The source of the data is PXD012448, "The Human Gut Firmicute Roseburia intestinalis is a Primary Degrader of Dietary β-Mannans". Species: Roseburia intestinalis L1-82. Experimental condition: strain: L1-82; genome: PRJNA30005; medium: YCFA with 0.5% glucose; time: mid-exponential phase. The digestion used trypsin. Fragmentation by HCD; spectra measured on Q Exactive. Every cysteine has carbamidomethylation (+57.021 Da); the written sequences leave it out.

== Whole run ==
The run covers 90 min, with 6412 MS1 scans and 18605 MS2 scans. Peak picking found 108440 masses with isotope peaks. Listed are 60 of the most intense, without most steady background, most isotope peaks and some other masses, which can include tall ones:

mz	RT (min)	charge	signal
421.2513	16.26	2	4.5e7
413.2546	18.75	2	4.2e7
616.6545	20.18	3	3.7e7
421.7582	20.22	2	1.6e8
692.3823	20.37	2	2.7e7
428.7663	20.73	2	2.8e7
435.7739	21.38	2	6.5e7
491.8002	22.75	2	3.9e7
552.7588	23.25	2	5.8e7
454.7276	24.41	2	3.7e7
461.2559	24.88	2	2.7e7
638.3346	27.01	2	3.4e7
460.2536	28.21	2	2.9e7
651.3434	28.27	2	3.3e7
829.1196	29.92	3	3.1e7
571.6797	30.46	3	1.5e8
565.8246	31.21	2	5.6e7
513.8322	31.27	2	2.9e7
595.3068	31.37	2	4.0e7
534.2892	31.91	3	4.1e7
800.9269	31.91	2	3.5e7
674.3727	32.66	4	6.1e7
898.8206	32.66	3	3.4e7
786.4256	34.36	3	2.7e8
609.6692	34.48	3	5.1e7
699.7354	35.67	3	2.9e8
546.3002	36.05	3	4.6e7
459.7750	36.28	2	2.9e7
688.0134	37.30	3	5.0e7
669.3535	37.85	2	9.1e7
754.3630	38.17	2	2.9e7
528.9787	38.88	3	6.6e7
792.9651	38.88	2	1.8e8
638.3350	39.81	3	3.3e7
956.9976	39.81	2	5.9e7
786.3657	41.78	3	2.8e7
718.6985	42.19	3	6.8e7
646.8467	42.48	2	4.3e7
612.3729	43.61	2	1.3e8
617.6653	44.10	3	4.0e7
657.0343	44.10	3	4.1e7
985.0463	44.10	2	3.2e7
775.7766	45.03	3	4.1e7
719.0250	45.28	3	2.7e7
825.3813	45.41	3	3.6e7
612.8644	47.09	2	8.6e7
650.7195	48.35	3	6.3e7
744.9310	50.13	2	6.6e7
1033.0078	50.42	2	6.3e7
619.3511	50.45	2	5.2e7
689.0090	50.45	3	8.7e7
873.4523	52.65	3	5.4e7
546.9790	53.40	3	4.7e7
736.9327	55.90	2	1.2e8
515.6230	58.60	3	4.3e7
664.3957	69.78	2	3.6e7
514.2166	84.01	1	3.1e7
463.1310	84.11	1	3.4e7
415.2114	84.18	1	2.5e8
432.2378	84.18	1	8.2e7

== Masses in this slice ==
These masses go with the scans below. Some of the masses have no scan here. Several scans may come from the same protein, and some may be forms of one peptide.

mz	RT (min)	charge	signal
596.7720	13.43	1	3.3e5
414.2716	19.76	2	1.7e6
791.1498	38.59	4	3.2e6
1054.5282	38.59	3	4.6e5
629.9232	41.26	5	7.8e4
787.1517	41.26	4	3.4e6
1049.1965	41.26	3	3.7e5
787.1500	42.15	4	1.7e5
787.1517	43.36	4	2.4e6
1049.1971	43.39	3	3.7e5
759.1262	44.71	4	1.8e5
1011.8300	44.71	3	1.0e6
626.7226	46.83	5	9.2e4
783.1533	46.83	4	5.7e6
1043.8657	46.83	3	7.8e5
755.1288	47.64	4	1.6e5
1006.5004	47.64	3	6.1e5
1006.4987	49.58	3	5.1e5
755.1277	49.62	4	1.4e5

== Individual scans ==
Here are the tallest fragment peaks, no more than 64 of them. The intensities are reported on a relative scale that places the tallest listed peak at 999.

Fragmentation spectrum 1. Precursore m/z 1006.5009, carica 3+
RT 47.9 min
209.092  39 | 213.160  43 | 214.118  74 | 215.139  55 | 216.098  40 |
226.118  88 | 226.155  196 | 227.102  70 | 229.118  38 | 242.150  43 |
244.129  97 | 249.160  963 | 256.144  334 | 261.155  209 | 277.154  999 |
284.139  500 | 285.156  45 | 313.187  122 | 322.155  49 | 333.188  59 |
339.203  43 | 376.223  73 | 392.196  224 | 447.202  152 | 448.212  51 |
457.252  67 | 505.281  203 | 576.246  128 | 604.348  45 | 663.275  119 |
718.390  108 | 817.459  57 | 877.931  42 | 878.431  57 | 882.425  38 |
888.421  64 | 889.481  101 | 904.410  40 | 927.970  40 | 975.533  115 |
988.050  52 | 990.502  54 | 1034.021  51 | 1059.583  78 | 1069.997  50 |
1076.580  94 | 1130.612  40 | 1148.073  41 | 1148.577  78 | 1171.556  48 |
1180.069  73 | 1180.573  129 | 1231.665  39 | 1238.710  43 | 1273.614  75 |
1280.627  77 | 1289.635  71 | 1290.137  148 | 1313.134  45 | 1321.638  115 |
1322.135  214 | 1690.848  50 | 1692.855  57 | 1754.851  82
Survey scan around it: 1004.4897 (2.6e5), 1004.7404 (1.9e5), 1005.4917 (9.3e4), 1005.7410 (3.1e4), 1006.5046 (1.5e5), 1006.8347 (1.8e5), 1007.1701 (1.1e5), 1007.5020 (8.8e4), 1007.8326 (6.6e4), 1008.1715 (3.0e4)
Call: LYVPWYESPKPEFTGM[Oxidation]TGTVNVLMNK
Match confidence: 0.99
Not ruled out: none close
From: Uncharacterized protein (RIL182_01434, C7GGY8)
Explained peaks: [(277.154, "b2+"), (249.160, "a2+"), (284.139, "internal PW"), (256.144, "internal PW-CO"), (392.196, "y3+"), (1322.135, "y23++ isotope"), (261.155, "y2+"), (505.281, "y4+"), (226.155, "internal PK"), (447.202, "internal PWY"), (1290.137, "y23-CH4SO++ isotope"), (1180.573, "y21++ isotope"), (576.246, "internal PWYE"), (313.187, "internal SPK"), (663.275, "internal PWYES"), (1321.638, "y23++"), (975.533, "y9+"), (718.390, "y6+"), (244.129, "y2-NH3+"), (1076.580, "y10+"), (1754.851, "y16+"), (1148.577, "y21-CH4SO++ isotope"), (1280.627, "y12+"), (214.118, "internal VN"), (1180.069, "y21++"), (376.223, "b3+"), (1289.635, "y23-CH4SO++"), (227.102, "internal PE"), (817.459, "y7+"), (878.431, "y16++ isotope"), (990.502, "y18++"), (1034.021, "y19++"), (1690.848, "y16-CH4SO+"), (1171.556, "y21-NH3++"), (1313.134, "y23-NH3++"), (604.348, "y5+"), (213.160, "internal VL"), (877.931, "y16++"), (1148.073, "y21-CH4SO++"), (209.092, "internal PE-H2O")]

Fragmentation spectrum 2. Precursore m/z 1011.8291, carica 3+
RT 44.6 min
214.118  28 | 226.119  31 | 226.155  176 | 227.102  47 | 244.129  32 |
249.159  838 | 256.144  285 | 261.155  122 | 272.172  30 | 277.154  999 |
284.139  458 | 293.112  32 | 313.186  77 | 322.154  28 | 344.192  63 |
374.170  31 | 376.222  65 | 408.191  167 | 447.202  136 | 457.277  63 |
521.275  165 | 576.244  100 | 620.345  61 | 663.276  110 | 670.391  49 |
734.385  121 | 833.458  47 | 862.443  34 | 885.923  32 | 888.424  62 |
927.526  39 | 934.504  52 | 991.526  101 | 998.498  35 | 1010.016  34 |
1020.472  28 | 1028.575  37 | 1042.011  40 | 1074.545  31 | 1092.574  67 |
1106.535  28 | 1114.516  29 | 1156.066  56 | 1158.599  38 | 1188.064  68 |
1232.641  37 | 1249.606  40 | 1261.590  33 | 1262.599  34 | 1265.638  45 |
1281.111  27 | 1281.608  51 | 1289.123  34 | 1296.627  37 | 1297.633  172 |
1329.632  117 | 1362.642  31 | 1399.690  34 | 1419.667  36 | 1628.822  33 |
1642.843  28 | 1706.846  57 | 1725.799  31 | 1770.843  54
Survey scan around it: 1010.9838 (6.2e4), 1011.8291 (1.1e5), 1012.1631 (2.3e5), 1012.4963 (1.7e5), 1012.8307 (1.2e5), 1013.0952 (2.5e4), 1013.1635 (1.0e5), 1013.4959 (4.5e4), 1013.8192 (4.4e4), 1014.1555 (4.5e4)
Against scan 1, the neutral mass is about 15.98 Da heavier. The peaks in common include that scan's b2+, b3+ and y2+. Moved by the same mass: that scan's y3+ to 408.191, y4+ to 521.275, y5+ to 620.345, y6+ to 734.385, y7+ to 833.458.
Call: LYVPWYESPKPEFTGM[Oxidation]TGTVNVLM[Oxidation]NK
Match confidence: 0.99
Not ruled out: none close
From: Uncharacterized protein (RIL182_01434, C7GGY8)
Explained peaks: [(277.154, "b2+"), (249.159, "a2+"), (284.139, "internal PW"), (256.144, "internal PW-CO"), (226.155, "internal PK"), (1297.633, "y23-CH4SO++"), (408.191, "y3+"), (521.275, "y4+"), (447.202, "internal PWY"), (261.155, "y2+"), (734.385, "y6+"), (1329.632, "y23++"), (663.276, "internal PWYES"), (991.526, "y9+"), (576.244, "internal PWYE"), (313.186, "internal SPK"), (1188.064, "y21++"), (1092.574, "y10+"), (376.222, "b3+"), (344.192, "y3-CH4SO+"), (457.277, "y4-CH4SO+"), (620.345, "y5+"), (1706.846, "y16-CH4SO+"), (1156.066, "y21-CH4SO++"), (1770.843, "y16+"), (934.504, "y8+"), (1281.608, "y22++ isotope"), (670.391, "y6-CH4SO+"), (227.102, "internal PE"), (833.458, "y7+"), (1042.011, "y19++"), (927.526, "y9-CH4SO+"), (1296.627, "y12+"), (1028.575, "y10-CH4SO+"), (998.498, "y18++"), (1010.016, "y19-CH4SO++"), (885.923, "y16++"), (244.129, "y2-NH3+"), (293.112, "internal YE"), (374.170, "internal PEF"), (214.118, "internal VN"), (1020.472, "b8-H2O+"), (1106.535, "y20++"), (1281.111, "y22++")]

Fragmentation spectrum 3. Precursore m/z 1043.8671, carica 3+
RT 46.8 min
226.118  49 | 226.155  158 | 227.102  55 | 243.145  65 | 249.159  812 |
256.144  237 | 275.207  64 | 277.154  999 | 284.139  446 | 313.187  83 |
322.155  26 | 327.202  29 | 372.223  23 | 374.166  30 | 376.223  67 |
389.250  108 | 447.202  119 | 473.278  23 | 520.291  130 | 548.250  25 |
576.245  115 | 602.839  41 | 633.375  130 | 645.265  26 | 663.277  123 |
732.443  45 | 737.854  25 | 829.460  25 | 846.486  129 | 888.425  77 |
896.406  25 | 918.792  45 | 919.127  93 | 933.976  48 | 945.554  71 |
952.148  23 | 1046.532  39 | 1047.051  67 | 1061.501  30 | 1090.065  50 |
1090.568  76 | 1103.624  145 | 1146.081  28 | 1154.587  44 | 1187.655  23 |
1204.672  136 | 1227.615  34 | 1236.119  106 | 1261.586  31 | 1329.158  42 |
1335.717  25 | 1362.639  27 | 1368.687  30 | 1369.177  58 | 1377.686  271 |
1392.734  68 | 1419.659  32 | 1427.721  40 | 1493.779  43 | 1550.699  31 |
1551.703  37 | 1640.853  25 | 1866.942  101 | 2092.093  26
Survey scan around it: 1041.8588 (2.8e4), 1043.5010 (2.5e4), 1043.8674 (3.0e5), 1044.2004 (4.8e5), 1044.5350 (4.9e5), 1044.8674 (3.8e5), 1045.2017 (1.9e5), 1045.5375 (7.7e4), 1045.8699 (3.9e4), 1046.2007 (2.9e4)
Compared with scan 2, this peptide measures about 96.11 Da heavier. Recurring here: scan 2's b2+ and b3+. Shifted by that mass, divided by the ion's charge: that scan's y12+ to 1392.734 (y13+ here), y16+ to 1866.942 (y17+ here), y16++ to 933.976 (y17++ here), y19++ to 1090.065 (y20++ here), y20++ to 1154.587 (y21++ here).
Call: LYVPWYESPKPEFTGMTGTVNVLMNKK
Match confidence: 0.99
Not ruled out: none close
From: Uncharacterized protein (RIL182_01434, C7GGY8)
Explained peaks: [(277.154, "b2+"), (249.159, "a2+"), (284.139, "internal PW"), (1377.686, "y24++"), (256.144, "internal PW-CO"), (226.155, "internal PK"), (1103.624, "y10+"), (1204.672, "y11+"), (520.291, "y4+"), (633.375, "y5+"), (846.486, "y7+"), (663.277, "internal PWYES"), (447.202, "internal PWY"), (576.245, "internal PWYE"), (389.250, "y3+"), (1236.119, "y22++"), (1866.942, "y17+"), (919.127, "y24+++ isotope"), (313.187, "internal SPK"), (1090.568, "y20++ isotope"), (945.554, "y8+"), (1392.734, "y13+"), (376.223, "b3+"), (243.145, "internal NK"), (275.207, "y2+"), (1369.177, "y24-NH3++"), (227.102, "internal PE"), (1090.065, "y20++"), (933.976, "y17++"), (732.443, "y6+"), (918.792, "y24+++"), (1154.587, "y21++"), (1493.779, "y14+"), (1329.158, "y23++"), (602.839, "y11++"), (1227.615, "y22-NH3++"), (1368.687, "y24-H2O++"), (327.202, "internal NVL"), (1146.081, "y21-NH3++"), (2092.093, "y19+"), (1640.853, "y15+"), (829.460, "y7-NH3+"), (1335.717, "y12+"), (372.223, "y3-NH3+"), (473.278, "b4+"), (1187.655, "y11-NH3+")]

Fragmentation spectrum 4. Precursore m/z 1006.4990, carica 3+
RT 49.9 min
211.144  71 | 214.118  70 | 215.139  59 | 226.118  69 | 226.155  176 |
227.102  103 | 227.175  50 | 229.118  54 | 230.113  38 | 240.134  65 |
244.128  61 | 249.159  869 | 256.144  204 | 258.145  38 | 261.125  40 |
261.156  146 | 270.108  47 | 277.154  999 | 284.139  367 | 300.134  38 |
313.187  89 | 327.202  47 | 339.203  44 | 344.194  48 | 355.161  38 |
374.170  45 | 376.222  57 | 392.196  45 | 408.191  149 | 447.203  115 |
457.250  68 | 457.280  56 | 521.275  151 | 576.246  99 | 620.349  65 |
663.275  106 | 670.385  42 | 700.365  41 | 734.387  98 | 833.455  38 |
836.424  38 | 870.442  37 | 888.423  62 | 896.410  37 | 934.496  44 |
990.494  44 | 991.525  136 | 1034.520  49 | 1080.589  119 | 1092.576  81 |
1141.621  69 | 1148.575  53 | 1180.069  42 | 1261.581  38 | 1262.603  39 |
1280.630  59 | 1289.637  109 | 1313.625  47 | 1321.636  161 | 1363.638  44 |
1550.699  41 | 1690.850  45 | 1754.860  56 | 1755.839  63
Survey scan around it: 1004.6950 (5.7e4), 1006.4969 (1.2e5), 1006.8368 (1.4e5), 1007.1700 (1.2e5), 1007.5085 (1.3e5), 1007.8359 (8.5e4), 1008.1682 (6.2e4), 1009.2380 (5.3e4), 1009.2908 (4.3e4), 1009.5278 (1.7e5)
Same precursor as scan 1, but 2 min later. A modification may sit on another residue here, which would move the fragments between the two sites. The peaks in common include that scan's b2+, b3+, y2+, y12+, y16+, y18++, y21++ and y23++.
Call: LYVPWYESPKPEFTGMTGTVNVLM[Oxidation]NK
Match confidence: 0.99
Not ruled out: none close
From: Uncharacterized protein (RIL182_01434, C7GGY8)
Explained peaks: [(277.154, "b2+"), (249.159, "a2+"), (284.139, "internal PW"), (256.144, "internal PW-CO"), (226.155, "internal PK"), (1321.636, "y23++"), (521.275, "y4+"), (408.191, "y3+"), (261.156, "y2+"), (991.525, "y9+"), (447.203, "internal PWY"), (1289.637, "y23-CH4SO++"), (663.275, "internal PWYES"), (227.102, "internal PE"), (576.246, "internal PWYE"), (734.387, "y6+"), (313.187, "internal SPK"), (1092.576, "y10+"), (214.118, "internal VN"), (240.134, "internal GTV-H2O"), (620.349, "y5+"), (244.128, "y2-NH3+"), (1280.630, "y12+"), (376.222, "b3+"), (457.280, "y4-CH4SO+"), (1754.860, "y16+"), (344.194, "y3-CH4SO+"), (327.202, "internal NVL"), (374.170, "internal PEF"), (1690.850, "y16-CH4SO+"), (934.496, "y8+"), (990.494, "y18++"), (670.385, "y6-CH4SO+"), (1180.069, "y21++"), (700.365, "internal PKPEFT"), (261.125, "internal LM[Oxidation]"), (258.145, "internal GTV"), (833.455, "y7+")]

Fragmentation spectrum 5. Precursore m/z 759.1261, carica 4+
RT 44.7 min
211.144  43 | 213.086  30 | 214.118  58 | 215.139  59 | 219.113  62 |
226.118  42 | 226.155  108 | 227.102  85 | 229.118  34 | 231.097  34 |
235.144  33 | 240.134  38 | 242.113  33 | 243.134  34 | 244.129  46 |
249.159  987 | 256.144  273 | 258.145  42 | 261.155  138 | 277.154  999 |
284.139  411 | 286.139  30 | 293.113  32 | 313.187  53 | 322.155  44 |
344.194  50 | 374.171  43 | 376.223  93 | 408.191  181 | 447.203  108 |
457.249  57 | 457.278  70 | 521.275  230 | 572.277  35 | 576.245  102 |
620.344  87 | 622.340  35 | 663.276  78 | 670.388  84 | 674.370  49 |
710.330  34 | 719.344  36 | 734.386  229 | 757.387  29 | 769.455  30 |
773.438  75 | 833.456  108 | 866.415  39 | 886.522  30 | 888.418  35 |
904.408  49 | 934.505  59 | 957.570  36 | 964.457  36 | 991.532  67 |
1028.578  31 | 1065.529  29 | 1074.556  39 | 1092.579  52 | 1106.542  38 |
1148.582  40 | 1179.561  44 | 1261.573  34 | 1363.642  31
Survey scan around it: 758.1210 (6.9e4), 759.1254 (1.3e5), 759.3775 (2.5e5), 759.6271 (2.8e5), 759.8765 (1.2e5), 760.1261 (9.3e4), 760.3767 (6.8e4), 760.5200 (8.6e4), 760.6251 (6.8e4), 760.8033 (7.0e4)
The same neutral mass as scan 2, at another charge and at about the same time. The peaks in common include scan 2's y4+, y5+, y6+, y7+, y8+, y9+, y10+ and y20++.
Call: LYVPWYESPKPEFTGM[Oxidation]TGTVNVLM[Oxidation]NK
Match confidence: 0.90
Not ruled out: none close
From: Uncharacterized protein (RIL182_01434, C7GGY8)
Explained peaks: [(277.154, "b2+"), (249.159, "a2+"), (284.139, "internal PW"), (256.144, "internal PW-CO"), (521.275, "y4+"), (734.386, "y6+"), (408.191, "y3+"), (261.155, "y2+"), (833.456, "y7+"), (226.155, "internal PK"), (447.203, "internal PWY"), (576.245, "internal PWYE"), (376.223, "b3+"), (620.344, "y5+"), (227.102, "internal PE"), (670.388, "y6-CH4SO+"), (663.276, "internal PWYES"), (457.278, "y4-CH4SO+"), (991.532, "y9+"), (934.505, "y8+"), (214.118, "internal VN"), (313.187, "internal SPK"), (1092.579, "y10+"), (344.194, "y3-CH4SO+"), (244.129, "y2-NH3+"), (1179.561, "y21-NH3++"), (374.171, "internal PEF"), (258.145, "internal GTV"), (1074.556, "y10-H2O+"), (1106.542, "y20++"), (240.134, "internal GTV-H2O"), (293.113, "internal YE"), (1028.578, "y10-CH4SO+"), (769.455, "y7-CH4SO+")]

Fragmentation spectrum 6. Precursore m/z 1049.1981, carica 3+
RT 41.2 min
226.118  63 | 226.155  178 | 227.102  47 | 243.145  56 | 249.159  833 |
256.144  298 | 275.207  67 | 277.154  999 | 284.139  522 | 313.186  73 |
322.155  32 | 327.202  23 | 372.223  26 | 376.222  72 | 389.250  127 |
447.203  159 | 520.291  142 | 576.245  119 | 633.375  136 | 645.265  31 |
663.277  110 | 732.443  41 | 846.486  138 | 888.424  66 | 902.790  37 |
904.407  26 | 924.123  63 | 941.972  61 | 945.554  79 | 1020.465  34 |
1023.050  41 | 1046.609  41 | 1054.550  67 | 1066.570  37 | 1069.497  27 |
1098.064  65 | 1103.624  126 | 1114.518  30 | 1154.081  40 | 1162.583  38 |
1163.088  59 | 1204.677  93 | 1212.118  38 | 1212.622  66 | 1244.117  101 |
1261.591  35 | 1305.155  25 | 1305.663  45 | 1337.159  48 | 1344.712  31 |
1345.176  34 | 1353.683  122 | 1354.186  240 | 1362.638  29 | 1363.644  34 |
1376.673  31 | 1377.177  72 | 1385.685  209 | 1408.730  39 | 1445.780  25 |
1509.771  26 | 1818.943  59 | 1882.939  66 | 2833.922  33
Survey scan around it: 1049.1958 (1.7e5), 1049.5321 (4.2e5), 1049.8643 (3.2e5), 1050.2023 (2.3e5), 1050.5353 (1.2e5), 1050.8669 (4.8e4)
Compared with scan 3, the neutral mass is about 15.99 Da heavier. Recurring here: scan 3's y3+, y4+, y5+, y6+, y7+, y8+, y10+ and y11+. Moved by the same mass, divided by the ion's charge: scan 3's y13+ to 1408.730, y14+ to 1509.771, y17+ to 1882.939, y17++ to 941.972, y20++ to 1098.064.
Call: LYVPWYESPKPEFTGM[Oxidation]TGTVNVLMNKK
Match confidence: 0.99
Not ruled out: none close
From: Uncharacterized protein (RIL182_01434, C7GGY8)
Explained peaks: [(277.154, "b2+"), (249.159, "a2+"), (284.139, "internal PW"), (256.144, "internal PW-CO"), (1354.186, "y24-CH4SO++ isotope"), (1385.685, "y24++"), (226.155, "internal PK"), (447.203, "internal PWY"), (520.291, "y4+"), (846.486, "y7+"), (633.375, "y5+"), (389.250, "y3+"), (1103.624, "y10+"), (1353.683, "y24-CH4SO++"), (576.245, "internal PWYE"), (663.277, "internal PWYES"), (1244.117, "y22++"), (1204.677, "y11+"), (945.554, "y8+"), (313.186, "internal SPK"), (1377.177, "y24-NH3++"), (376.222, "b3+"), (275.207, "y2+"), (1054.550, "y19++"), (1212.622, "y22-CH4SO++ isotope"), (1882.939, "y17+"), (1098.064, "y20++"), (924.123, "y24+++"), (941.972, "y17++"), (1818.943, "y17-CH4SO+"), (1163.088, "y21++ isotope"), (243.145, "internal NK"), (1337.159, "y23++"), (227.102, "internal PE"), (1305.663, "y23-CH4SO++ isotope"), (1046.609, "y9+"), (732.443, "y6+"), (1154.081, "y21-NH3++"), (1408.730, "y13+"), (1212.118, "y22-CH4SO++"), (1162.583, "y21++"), (1376.673, "y24-H2O++"), (1509.771, "y14+"), (372.223, "y3-NH3+"), (1305.155, "y23-CH4SO++"), (1445.780, "y14-CH4SO+"), (327.202, "internal NVL")]

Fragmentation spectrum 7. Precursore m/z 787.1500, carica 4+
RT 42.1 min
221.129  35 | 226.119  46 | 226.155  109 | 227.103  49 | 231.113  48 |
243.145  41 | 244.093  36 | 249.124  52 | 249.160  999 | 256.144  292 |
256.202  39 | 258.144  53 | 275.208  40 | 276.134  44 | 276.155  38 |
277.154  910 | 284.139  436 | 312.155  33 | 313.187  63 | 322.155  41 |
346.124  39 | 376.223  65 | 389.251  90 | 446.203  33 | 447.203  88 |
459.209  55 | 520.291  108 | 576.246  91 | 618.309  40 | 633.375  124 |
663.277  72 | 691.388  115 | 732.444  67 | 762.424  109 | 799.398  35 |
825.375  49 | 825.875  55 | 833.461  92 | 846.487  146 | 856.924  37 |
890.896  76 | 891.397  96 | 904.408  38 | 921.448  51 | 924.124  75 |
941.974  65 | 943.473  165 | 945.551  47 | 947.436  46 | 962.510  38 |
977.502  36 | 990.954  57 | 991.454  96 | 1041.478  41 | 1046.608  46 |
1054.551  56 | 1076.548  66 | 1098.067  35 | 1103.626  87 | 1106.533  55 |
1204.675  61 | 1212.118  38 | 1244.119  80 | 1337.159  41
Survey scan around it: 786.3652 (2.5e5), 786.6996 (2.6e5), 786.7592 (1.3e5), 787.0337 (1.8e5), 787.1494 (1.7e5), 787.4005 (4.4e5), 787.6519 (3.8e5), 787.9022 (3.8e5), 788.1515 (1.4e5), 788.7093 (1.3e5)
The same neutral mass as scan 6, at another charge. The peaks in common include that scan's y10+, y11+, y17++, y19++, y20++, y22++, y23++ and y24+++.
Call: LYVPWYESPKPEFTGM[Oxidation]TGTVNVLMNKK
Match confidence: 0.99
Not ruled out: none close
From: Uncharacterized protein (RIL182_01434, C7GGY8)
Explained peaks: [(249.160, "a2+"), (277.154, "b2+"), (284.139, "internal PW"), (256.144, "internal PW-CO"), (846.487, "y7+"), (633.375, "y5+"), (226.155, "internal PK"), (520.291, "y4+"), (576.246, "internal PWYE"), (389.251, "y3+"), (447.203, "internal PWY"), (1103.626, "y10+"), (1244.119, "y22++"), (924.124, "y24+++"), (663.277, "internal PWYES"), (732.444, "y6+"), (376.223, "b3+"), (941.974, "y17++"), (313.187, "internal SPK"), (1204.675, "y11+"), (1054.551, "y19++"), (258.144, "internal GTV"), (249.124, "internal FT"), (227.103, "internal PE"), (231.113, "internal FT-H2O"), (945.551, "y8+"), (1046.608, "y9+"), (1041.478, "b18-H2O++"), (1337.159, "y23++"), (243.145, "internal NK"), (275.208, "y2+"), (1212.118, "y22-CH4SO++"), (221.129, "internal FT-CO"), (1098.067, "y20++")]
Probable second peptide in the scan: AGFTSIMFDGSHYPIDENVEK (3+, m/z 786.37): b3+ 276.134, y2+ 276.155, y5+ 618.309, y8+ 943.473, y9+ 1106.533

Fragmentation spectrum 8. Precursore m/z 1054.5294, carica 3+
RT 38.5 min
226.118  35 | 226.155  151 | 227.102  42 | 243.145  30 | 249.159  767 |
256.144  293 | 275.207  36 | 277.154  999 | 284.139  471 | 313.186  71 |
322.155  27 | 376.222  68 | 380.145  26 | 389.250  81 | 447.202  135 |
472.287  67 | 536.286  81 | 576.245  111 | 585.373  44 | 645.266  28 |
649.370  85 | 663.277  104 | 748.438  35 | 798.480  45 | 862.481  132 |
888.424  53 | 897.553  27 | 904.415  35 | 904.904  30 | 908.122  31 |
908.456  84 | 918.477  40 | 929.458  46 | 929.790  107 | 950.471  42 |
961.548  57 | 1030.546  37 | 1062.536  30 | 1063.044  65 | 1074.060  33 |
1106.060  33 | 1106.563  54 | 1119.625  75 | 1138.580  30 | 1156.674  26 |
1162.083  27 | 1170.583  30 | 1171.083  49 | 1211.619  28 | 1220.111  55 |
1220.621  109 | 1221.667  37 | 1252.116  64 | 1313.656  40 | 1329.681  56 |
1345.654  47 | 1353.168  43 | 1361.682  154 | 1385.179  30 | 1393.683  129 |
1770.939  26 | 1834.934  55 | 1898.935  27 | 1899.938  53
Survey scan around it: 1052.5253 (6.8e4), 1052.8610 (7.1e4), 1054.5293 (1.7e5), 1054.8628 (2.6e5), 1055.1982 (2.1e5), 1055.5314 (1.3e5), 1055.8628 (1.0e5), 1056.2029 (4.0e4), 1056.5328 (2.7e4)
Against scan 6, the neutral mass is about 15.99 Da heavier. Recurring here: scan 6's b2+, b3+, y2+ and y3+. Moved by the same mass: that scan's y4+ to 536.286, y5+ to 649.370, y6+ to 748.438, y7+ to 862.481, y8+ to 961.548.
Call: LYVPWYESPKPEFTGM[Oxidation]TGTVNVLM[Oxidation]NKK
Match confidence: 0.99
Not ruled out: none close
From: Uncharacterized protein (RIL182_01434, C7GGY8)
Explained peaks: [(277.154, "b2+"), (249.159, "a2+"), (284.139, "internal PW"), (256.144, "internal PW-CO"), (1361.682, "y24-CH4SO++"), (226.155, "internal PK"), (447.202, "internal PWY"), (862.481, "y7+"), (1393.683, "y24++"), (576.245, "internal PWYE"), (1220.621, "y22-CH4SO++ isotope"), (929.790, "y24+++ isotope"), (663.277, "internal PWYES"), (649.370, "y5+"), (536.286, "y4+"), (389.250, "y3+"), (1119.625, "y10+"), (313.186, "internal SPK"), (376.222, "b3+"), (472.287, "y4-CH4SO+"), (1063.044, "y19++ isotope"), (1252.116, "y22++"), (961.548, "y8+"), (1220.111, "y22-CH4SO++"), (1834.934, "y17-CH4SO+"), (1106.563, "y20++ isotope"), (1899.938, "y17+ isotope"), (1171.083, "y21++ isotope"), (929.458, "y24+++"), (798.480, "y7-CH4SO+"), (585.373, "y5-CH4SO+"), (227.102, "internal PE"), (1313.656, "b23++"), (1030.546, "y19-CH4SO++"), (275.207, "y2+"), (748.438, "y6+"), (1106.060, "y20++"), (1074.060, "y20-CH4SO++"), (243.145, "internal NK"), (1138.580, "y21-CH4SO++"), (1062.536, "y19++"), (1170.583, "y21++"), (1898.935, "y17+"), (897.553, "y8-CH4SO+"), (380.145, "internal YES"), (1156.674, "y11-CH4SO+")]

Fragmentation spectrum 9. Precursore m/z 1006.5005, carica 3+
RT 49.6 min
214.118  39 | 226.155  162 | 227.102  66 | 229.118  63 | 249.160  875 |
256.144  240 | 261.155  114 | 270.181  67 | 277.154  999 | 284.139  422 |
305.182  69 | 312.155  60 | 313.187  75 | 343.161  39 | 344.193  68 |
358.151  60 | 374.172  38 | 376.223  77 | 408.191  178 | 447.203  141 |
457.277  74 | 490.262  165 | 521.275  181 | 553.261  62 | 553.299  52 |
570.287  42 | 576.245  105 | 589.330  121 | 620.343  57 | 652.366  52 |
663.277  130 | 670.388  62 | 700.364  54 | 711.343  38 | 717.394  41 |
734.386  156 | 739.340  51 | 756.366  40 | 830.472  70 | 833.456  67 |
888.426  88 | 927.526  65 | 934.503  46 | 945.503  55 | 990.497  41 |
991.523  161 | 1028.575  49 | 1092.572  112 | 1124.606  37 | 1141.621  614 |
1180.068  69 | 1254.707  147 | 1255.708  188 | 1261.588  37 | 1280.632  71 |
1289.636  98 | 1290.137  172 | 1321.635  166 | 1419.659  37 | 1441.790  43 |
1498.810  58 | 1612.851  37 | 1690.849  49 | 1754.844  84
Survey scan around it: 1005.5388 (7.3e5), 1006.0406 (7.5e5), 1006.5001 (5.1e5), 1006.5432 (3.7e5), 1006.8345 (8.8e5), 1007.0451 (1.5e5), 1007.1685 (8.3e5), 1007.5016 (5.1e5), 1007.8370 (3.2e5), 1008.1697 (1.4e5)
Same precursor as scan 1, but 2 min later. A modification may sit on another residue here, which would move the fragments between the two sites. The peaks in common include that scan's b2+, b3+, y2+, y12+, y16+, y18++, y21++ and y23++.
Call: LYVPWYESPKPEFTGMTGTVNVLM[Oxidation]NK
Match confidence: 0.99
Not ruled out: none close
From: Uncharacterized protein (RIL182_01434, C7GGY8)
Explained peaks: [(277.154, "b2+"), (249.160, "a2+"), (284.139, "internal PW"), (256.144, "internal PW-CO"), (521.275, "y4+"), (408.191, "y3+"), (1290.137, "y23-CH4SO++ isotope"), (1321.635, "y23++"), (226.155, "internal PK"), (991.523, "y9+"), (734.386, "y6+"), (447.203, "internal PWY"), (663.277, "internal PWYES"), (261.155, "y2+"), (1092.572, "y10+"), (576.245, "internal PWYE"), (1289.636, "y23-CH4SO++"), (1754.844, "y16+"), (376.223, "b3+"), (313.187, "internal SPK"), (457.277, "y4-CH4SO+"), (1280.632, "y12+"), (1180.068, "y21++"), (344.193, "y3-CH4SO+"), (833.456, "y7+"), (227.102, "internal PE"), (927.526, "y9-CH4SO+"), (670.388, "y6-CH4SO+"), (620.343, "y5+"), (700.364, "internal PKPEFT"), (1690.849, "y16-CH4SO+"), (1028.575, "y10-CH4SO+"), (934.503, "y8+"), (990.497, "y18++"), (756.366, "y14-NH3++"), (214.118, "internal VN"), (374.172, "internal PEF")]
Probable second peptide in the scan: AVVENGWLPVDLQVGQTGK (2+, m/z 1005.54): b3+ 270.181, y3+ 305.182, y5+ 490.262, b6+ 570.287, y6+ 589.330, y8+ 830.472, y9+ 945.503, y11+ 1141.621, y12+ 1254.707

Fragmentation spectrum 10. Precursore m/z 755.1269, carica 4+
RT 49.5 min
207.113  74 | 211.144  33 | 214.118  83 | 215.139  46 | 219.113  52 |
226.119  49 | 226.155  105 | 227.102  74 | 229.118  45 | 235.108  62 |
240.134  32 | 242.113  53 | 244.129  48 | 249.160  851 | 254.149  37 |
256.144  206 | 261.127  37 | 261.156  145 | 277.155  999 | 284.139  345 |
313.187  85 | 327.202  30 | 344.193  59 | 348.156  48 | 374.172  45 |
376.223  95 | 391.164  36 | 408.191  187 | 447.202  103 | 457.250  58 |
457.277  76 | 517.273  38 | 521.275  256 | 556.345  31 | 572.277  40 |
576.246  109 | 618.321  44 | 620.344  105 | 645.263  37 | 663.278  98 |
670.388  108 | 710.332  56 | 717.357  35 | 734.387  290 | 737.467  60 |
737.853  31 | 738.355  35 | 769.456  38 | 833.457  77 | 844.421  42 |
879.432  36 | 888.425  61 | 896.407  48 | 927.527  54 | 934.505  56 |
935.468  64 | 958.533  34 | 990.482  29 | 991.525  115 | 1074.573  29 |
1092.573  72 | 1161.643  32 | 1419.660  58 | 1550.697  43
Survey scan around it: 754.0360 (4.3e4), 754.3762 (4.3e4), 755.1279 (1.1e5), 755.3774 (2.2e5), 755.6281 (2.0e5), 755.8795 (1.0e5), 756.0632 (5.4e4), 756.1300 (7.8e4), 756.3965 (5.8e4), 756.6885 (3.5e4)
Same neutral mass as scan 9, at another charge and at about the same time. Shared peaks include scan 9's y3+, y4+, y5+, y6+, y7+, y8+, y9+ and y10+.
Call: LYVPWYESPKPEFTGMTGTVNVLM[Oxidation]NK
Match confidence: 0.90
Not ruled out: none close
From: Uncharacterized protein (RIL182_01434, C7GGY8)
Explained peaks: [(277.155, "b2+"), (249.160, "a2+"), (284.139, "internal PW"), (734.387, "y6+"), (521.275, "y4+"), (256.144, "internal PW-CO"), (408.191, "y3+"), (261.156, "y2+"), (991.525, "y9+"), (576.246, "internal PWYE"), (670.388, "y6-CH4SO+"), (226.155, "internal PK"), (620.344, "y5+"), (447.202, "internal PWY"), (663.278, "internal PWYES"), (376.223, "b3+"), (313.187, "internal SPK"), (214.118, "internal VN"), (833.457, "y7+"), (457.277, "y4-CH4SO+"), (227.102, "internal PE"), (1092.573, "y10+"), (344.193, "y3-CH4SO+"), (934.505, "y8+"), (927.527, "y9-CH4SO+"), (244.129, "y2-NH3+"), (374.172, "internal PEF"), (769.456, "y7-CH4SO+"), (261.127, "internal LM[Oxidation]"), (391.164, "y3-NH3+"), (717.357, "y6-NH3+"), (556.345, "y5-CH4SO+"), (327.202, "internal NVL")]

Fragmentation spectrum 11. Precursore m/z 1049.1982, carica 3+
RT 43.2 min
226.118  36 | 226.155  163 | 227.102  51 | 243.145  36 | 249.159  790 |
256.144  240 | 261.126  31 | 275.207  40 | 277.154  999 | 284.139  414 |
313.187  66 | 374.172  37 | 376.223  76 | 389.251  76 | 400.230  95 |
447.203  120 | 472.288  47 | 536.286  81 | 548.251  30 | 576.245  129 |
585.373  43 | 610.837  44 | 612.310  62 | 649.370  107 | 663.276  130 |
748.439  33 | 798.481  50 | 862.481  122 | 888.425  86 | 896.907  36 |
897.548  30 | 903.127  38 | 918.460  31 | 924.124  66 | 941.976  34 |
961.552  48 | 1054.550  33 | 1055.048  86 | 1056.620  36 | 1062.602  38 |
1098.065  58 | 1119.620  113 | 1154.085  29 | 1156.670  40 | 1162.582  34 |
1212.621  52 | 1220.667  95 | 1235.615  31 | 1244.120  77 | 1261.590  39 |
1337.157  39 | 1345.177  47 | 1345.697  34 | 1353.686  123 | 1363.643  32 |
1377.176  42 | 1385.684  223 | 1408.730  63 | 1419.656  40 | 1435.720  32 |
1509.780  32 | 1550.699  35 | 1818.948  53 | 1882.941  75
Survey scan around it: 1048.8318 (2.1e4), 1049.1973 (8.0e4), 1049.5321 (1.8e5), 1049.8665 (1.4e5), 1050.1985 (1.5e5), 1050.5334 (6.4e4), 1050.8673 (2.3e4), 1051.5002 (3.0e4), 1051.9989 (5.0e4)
The same precursor as scan 6, but 2 min later. A modification may sit on another residue here, which would move the fragments between the two sites. The peaks in common include scan 6's y17++, y19++, y20++, y21++, y22++, y23++, y24++ and y24+++.
Call: LYVPWYESPKPEFTGMTGTVNVLM[Oxidation]NKK
Match confidence: 0.99
Not ruled out: none close
From: Uncharacterized protein (RIL182_01434, C7GGY8)
Explained peaks: [(277.154, "b2+"), (249.159, "a2+"), (284.139, "internal PW"), (256.144, "internal PW-CO"), (1385.684, "y24++"), (226.155, "internal PK"), (663.276, "internal PWYES"), (576.245, "internal PWYE"), (1353.686, "y24-CH4SO++"), (862.481, "y7+"), (447.203, "internal PWY"), (1119.620, "y10+"), (649.370, "y5+"), (1220.667, "y11+"), (536.286, "y4+"), (1244.120, "y22++"), (376.223, "b3+"), (389.251, "y3+"), (1882.941, "y17+"), (313.187, "internal SPK"), (924.124, "y24+++"), (1408.730, "y13+"), (1098.065, "y20++"), (1818.948, "y17-CH4SO+"), (227.102, "internal PE"), (798.481, "y7-CH4SO+"), (961.552, "y8+"), (472.288, "y4-CH4SO+"), (610.837, "y11++"), (585.373, "y5-CH4SO+"), (1377.176, "y24-NH3++"), (275.207, "y2+"), (1156.670, "y11-CH4SO+"), (1337.157, "y23++"), (1062.602, "y9+"), (374.172, "internal PEF"), (243.145, "internal NK"), (1162.582, "y21++"), (941.976, "y17++"), (748.439, "y6+"), (1054.550, "y19++"), (1509.780, "y14+"), (261.126, "internal LM[Oxidation]"), (1235.615, "y22-NH3++"), (897.548, "y8-CH4SO+")]

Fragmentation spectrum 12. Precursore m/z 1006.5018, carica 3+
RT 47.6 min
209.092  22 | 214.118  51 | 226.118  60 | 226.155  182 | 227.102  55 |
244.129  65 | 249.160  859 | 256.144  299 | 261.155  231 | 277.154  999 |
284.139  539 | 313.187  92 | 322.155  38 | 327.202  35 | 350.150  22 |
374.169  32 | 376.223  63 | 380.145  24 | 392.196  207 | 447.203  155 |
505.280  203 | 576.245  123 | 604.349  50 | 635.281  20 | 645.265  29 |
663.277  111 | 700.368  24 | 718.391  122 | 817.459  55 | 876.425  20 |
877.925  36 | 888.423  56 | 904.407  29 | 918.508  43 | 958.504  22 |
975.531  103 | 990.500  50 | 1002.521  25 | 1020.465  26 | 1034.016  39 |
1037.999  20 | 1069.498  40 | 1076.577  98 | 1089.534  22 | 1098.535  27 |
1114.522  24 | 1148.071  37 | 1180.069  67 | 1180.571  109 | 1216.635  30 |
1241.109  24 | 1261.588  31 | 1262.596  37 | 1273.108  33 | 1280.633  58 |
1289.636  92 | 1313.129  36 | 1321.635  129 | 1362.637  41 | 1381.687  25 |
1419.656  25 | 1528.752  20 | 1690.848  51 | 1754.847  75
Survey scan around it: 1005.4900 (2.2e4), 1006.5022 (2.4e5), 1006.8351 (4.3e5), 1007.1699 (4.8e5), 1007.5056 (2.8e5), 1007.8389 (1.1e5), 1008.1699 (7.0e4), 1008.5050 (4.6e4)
Same precursor as scan 1 and at about the same time. Shared peaks include that scan's y10+, y12+, y16+, y16++, y18++, y19++, y21++ and y23++.
Call: LYVPWYESPKPEFTGM[Oxidation]TGTVNVLMNK
Match confidence: 0.99
Not ruled out: none close
From: Uncharacterized protein (RIL182_01434, C7GGY8)
Explained peaks: [(277.154, "b2+"), (249.160, "a2+"), (284.139, "internal PW"), (256.144, "internal PW-CO"), (261.155, "y2+"), (392.196, "y3+"), (505.280, "y4+"), (226.155, "internal PK"), (447.203, "internal PWY"), (1321.635, "y23++"), (576.245, "internal PWYE"), (718.391, "y6+"), (663.277, "internal PWYES"), (1180.571, "y21++ isotope"), (975.531, "y9+"), (1076.577, "y10+"), (313.187, "internal SPK"), (1289.636, "y23-CH4SO++"), (1754.847, "y16+"), (1180.069, "y21++"), (244.129, "y2-NH3+"), (376.223, "b3+"), (1280.633, "y12+"), (817.459, "y7+"), (227.102, "internal PE"), (1690.848, "y16-CH4SO+"), (214.118, "internal VN"), (990.500, "y18++"), (604.349, "y5+"), (918.508, "y8+"), (1034.016, "y19++"), (322.155, "internal WY-CO"), (1148.071, "y21-CH4SO++"), (1313.129, "y23-NH3++"), (877.925, "y16++"), (327.202, "internal NVL"), (1273.108, "y22++"), (374.169, "internal PEF"), (1216.635, "y12-CH4SO+"), (1098.535, "y20++"), (1381.687, "y13+"), (380.145, "internal YES"), (700.368, "internal PKPEFT"), (1241.109, "y22-CH4SO++"), (1089.534, "y20-H2O++"), (209.092, "internal PE-H2O"), (350.150, "internal WY"), (958.504, "y9-NH3+"), (1528.752, "y14+")]

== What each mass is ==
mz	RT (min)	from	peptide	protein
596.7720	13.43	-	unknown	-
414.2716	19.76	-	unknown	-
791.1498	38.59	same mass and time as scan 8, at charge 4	LYVPWYESPKPEFTGM[Oxidation]TGTVNVLM[Oxidation]NKK	Uncharacterized protein (C7GGY8)
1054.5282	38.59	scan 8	LYVPWYESPKPEFTGM[Oxidation]TGTVNVLM[Oxidation]NKK	Uncharacterized protein (C7GGY8)
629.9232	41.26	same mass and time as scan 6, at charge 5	LYVPWYESPKPEFTGM[Oxidation]TGTVNVLMNKK	Uncharacterized protein (C7GGY8)
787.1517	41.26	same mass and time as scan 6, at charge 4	LYVPWYESPKPEFTGM[Oxidation]TGTVNVLMNKK	Uncharacterized protein (C7GGY8)
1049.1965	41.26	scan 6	LYVPWYESPKPEFTGM[Oxidation]TGTVNVLMNKK	Uncharacterized protein (C7GGY8)
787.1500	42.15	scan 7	LYVPWYESPKPEFTGM[Oxidation]TGTVNVLMNKK	Uncharacterized protein (C7GGY8)
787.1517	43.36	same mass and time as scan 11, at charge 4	LYVPWYESPKPEFTGMTGTVNVLM[Oxidation]NKK	Uncharacterized protein (C7GGY8)
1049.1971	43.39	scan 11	LYVPWYESPKPEFTGMTGTVNVLM[Oxidation]NKK	Uncharacterized protein (C7GGY8)
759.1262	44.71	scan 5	LYVPWYESPKPEFTGM[Oxidation]TGTVNVLM[Oxidation]NK	Uncharacterized protein (C7GGY8)
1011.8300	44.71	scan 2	LYVPWYESPKPEFTGM[Oxidation]TGTVNVLM[Oxidation]NK	Uncharacterized protein (C7GGY8)
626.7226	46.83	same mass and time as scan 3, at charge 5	LYVPWYESPKPEFTGMTGTVNVLMNKK	Uncharacterized protein (C7GGY8)
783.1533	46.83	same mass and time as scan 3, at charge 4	LYVPWYESPKPEFTGMTGTVNVLMNKK	Uncharacterized protein (C7GGY8)
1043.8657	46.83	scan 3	LYVPWYESPKPEFTGMTGTVNVLMNKK	Uncharacterized protein (C7GGY8)
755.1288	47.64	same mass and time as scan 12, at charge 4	LYVPWYESPKPEFTGM[Oxidation]TGTVNVLMNK	Uncharacterized protein (C7GGY8)
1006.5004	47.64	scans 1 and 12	LYVPWYESPKPEFTGM[Oxidation]TGTVNVLMNK	Uncharacterized protein (C7GGY8)
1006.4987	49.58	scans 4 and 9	LYVPWYESPKPEFTGMTGTVNVLM[Oxidation]NK	Uncharacterized protein (C7GGY8)
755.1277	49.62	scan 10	LYVPWYESPKPEFTGMTGTVNVLM[Oxidation]NK	Uncharacterized protein (C7GGY8)

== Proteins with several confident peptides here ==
- Scans 1, 2, 3, 4, 5, 6, 7, 8, 9, 10, 11 and 12: 2 peptides of Uncharacterized protein (RIL182_01434, C7GGY8). These scans cover residues 88-114 of its 175 residues.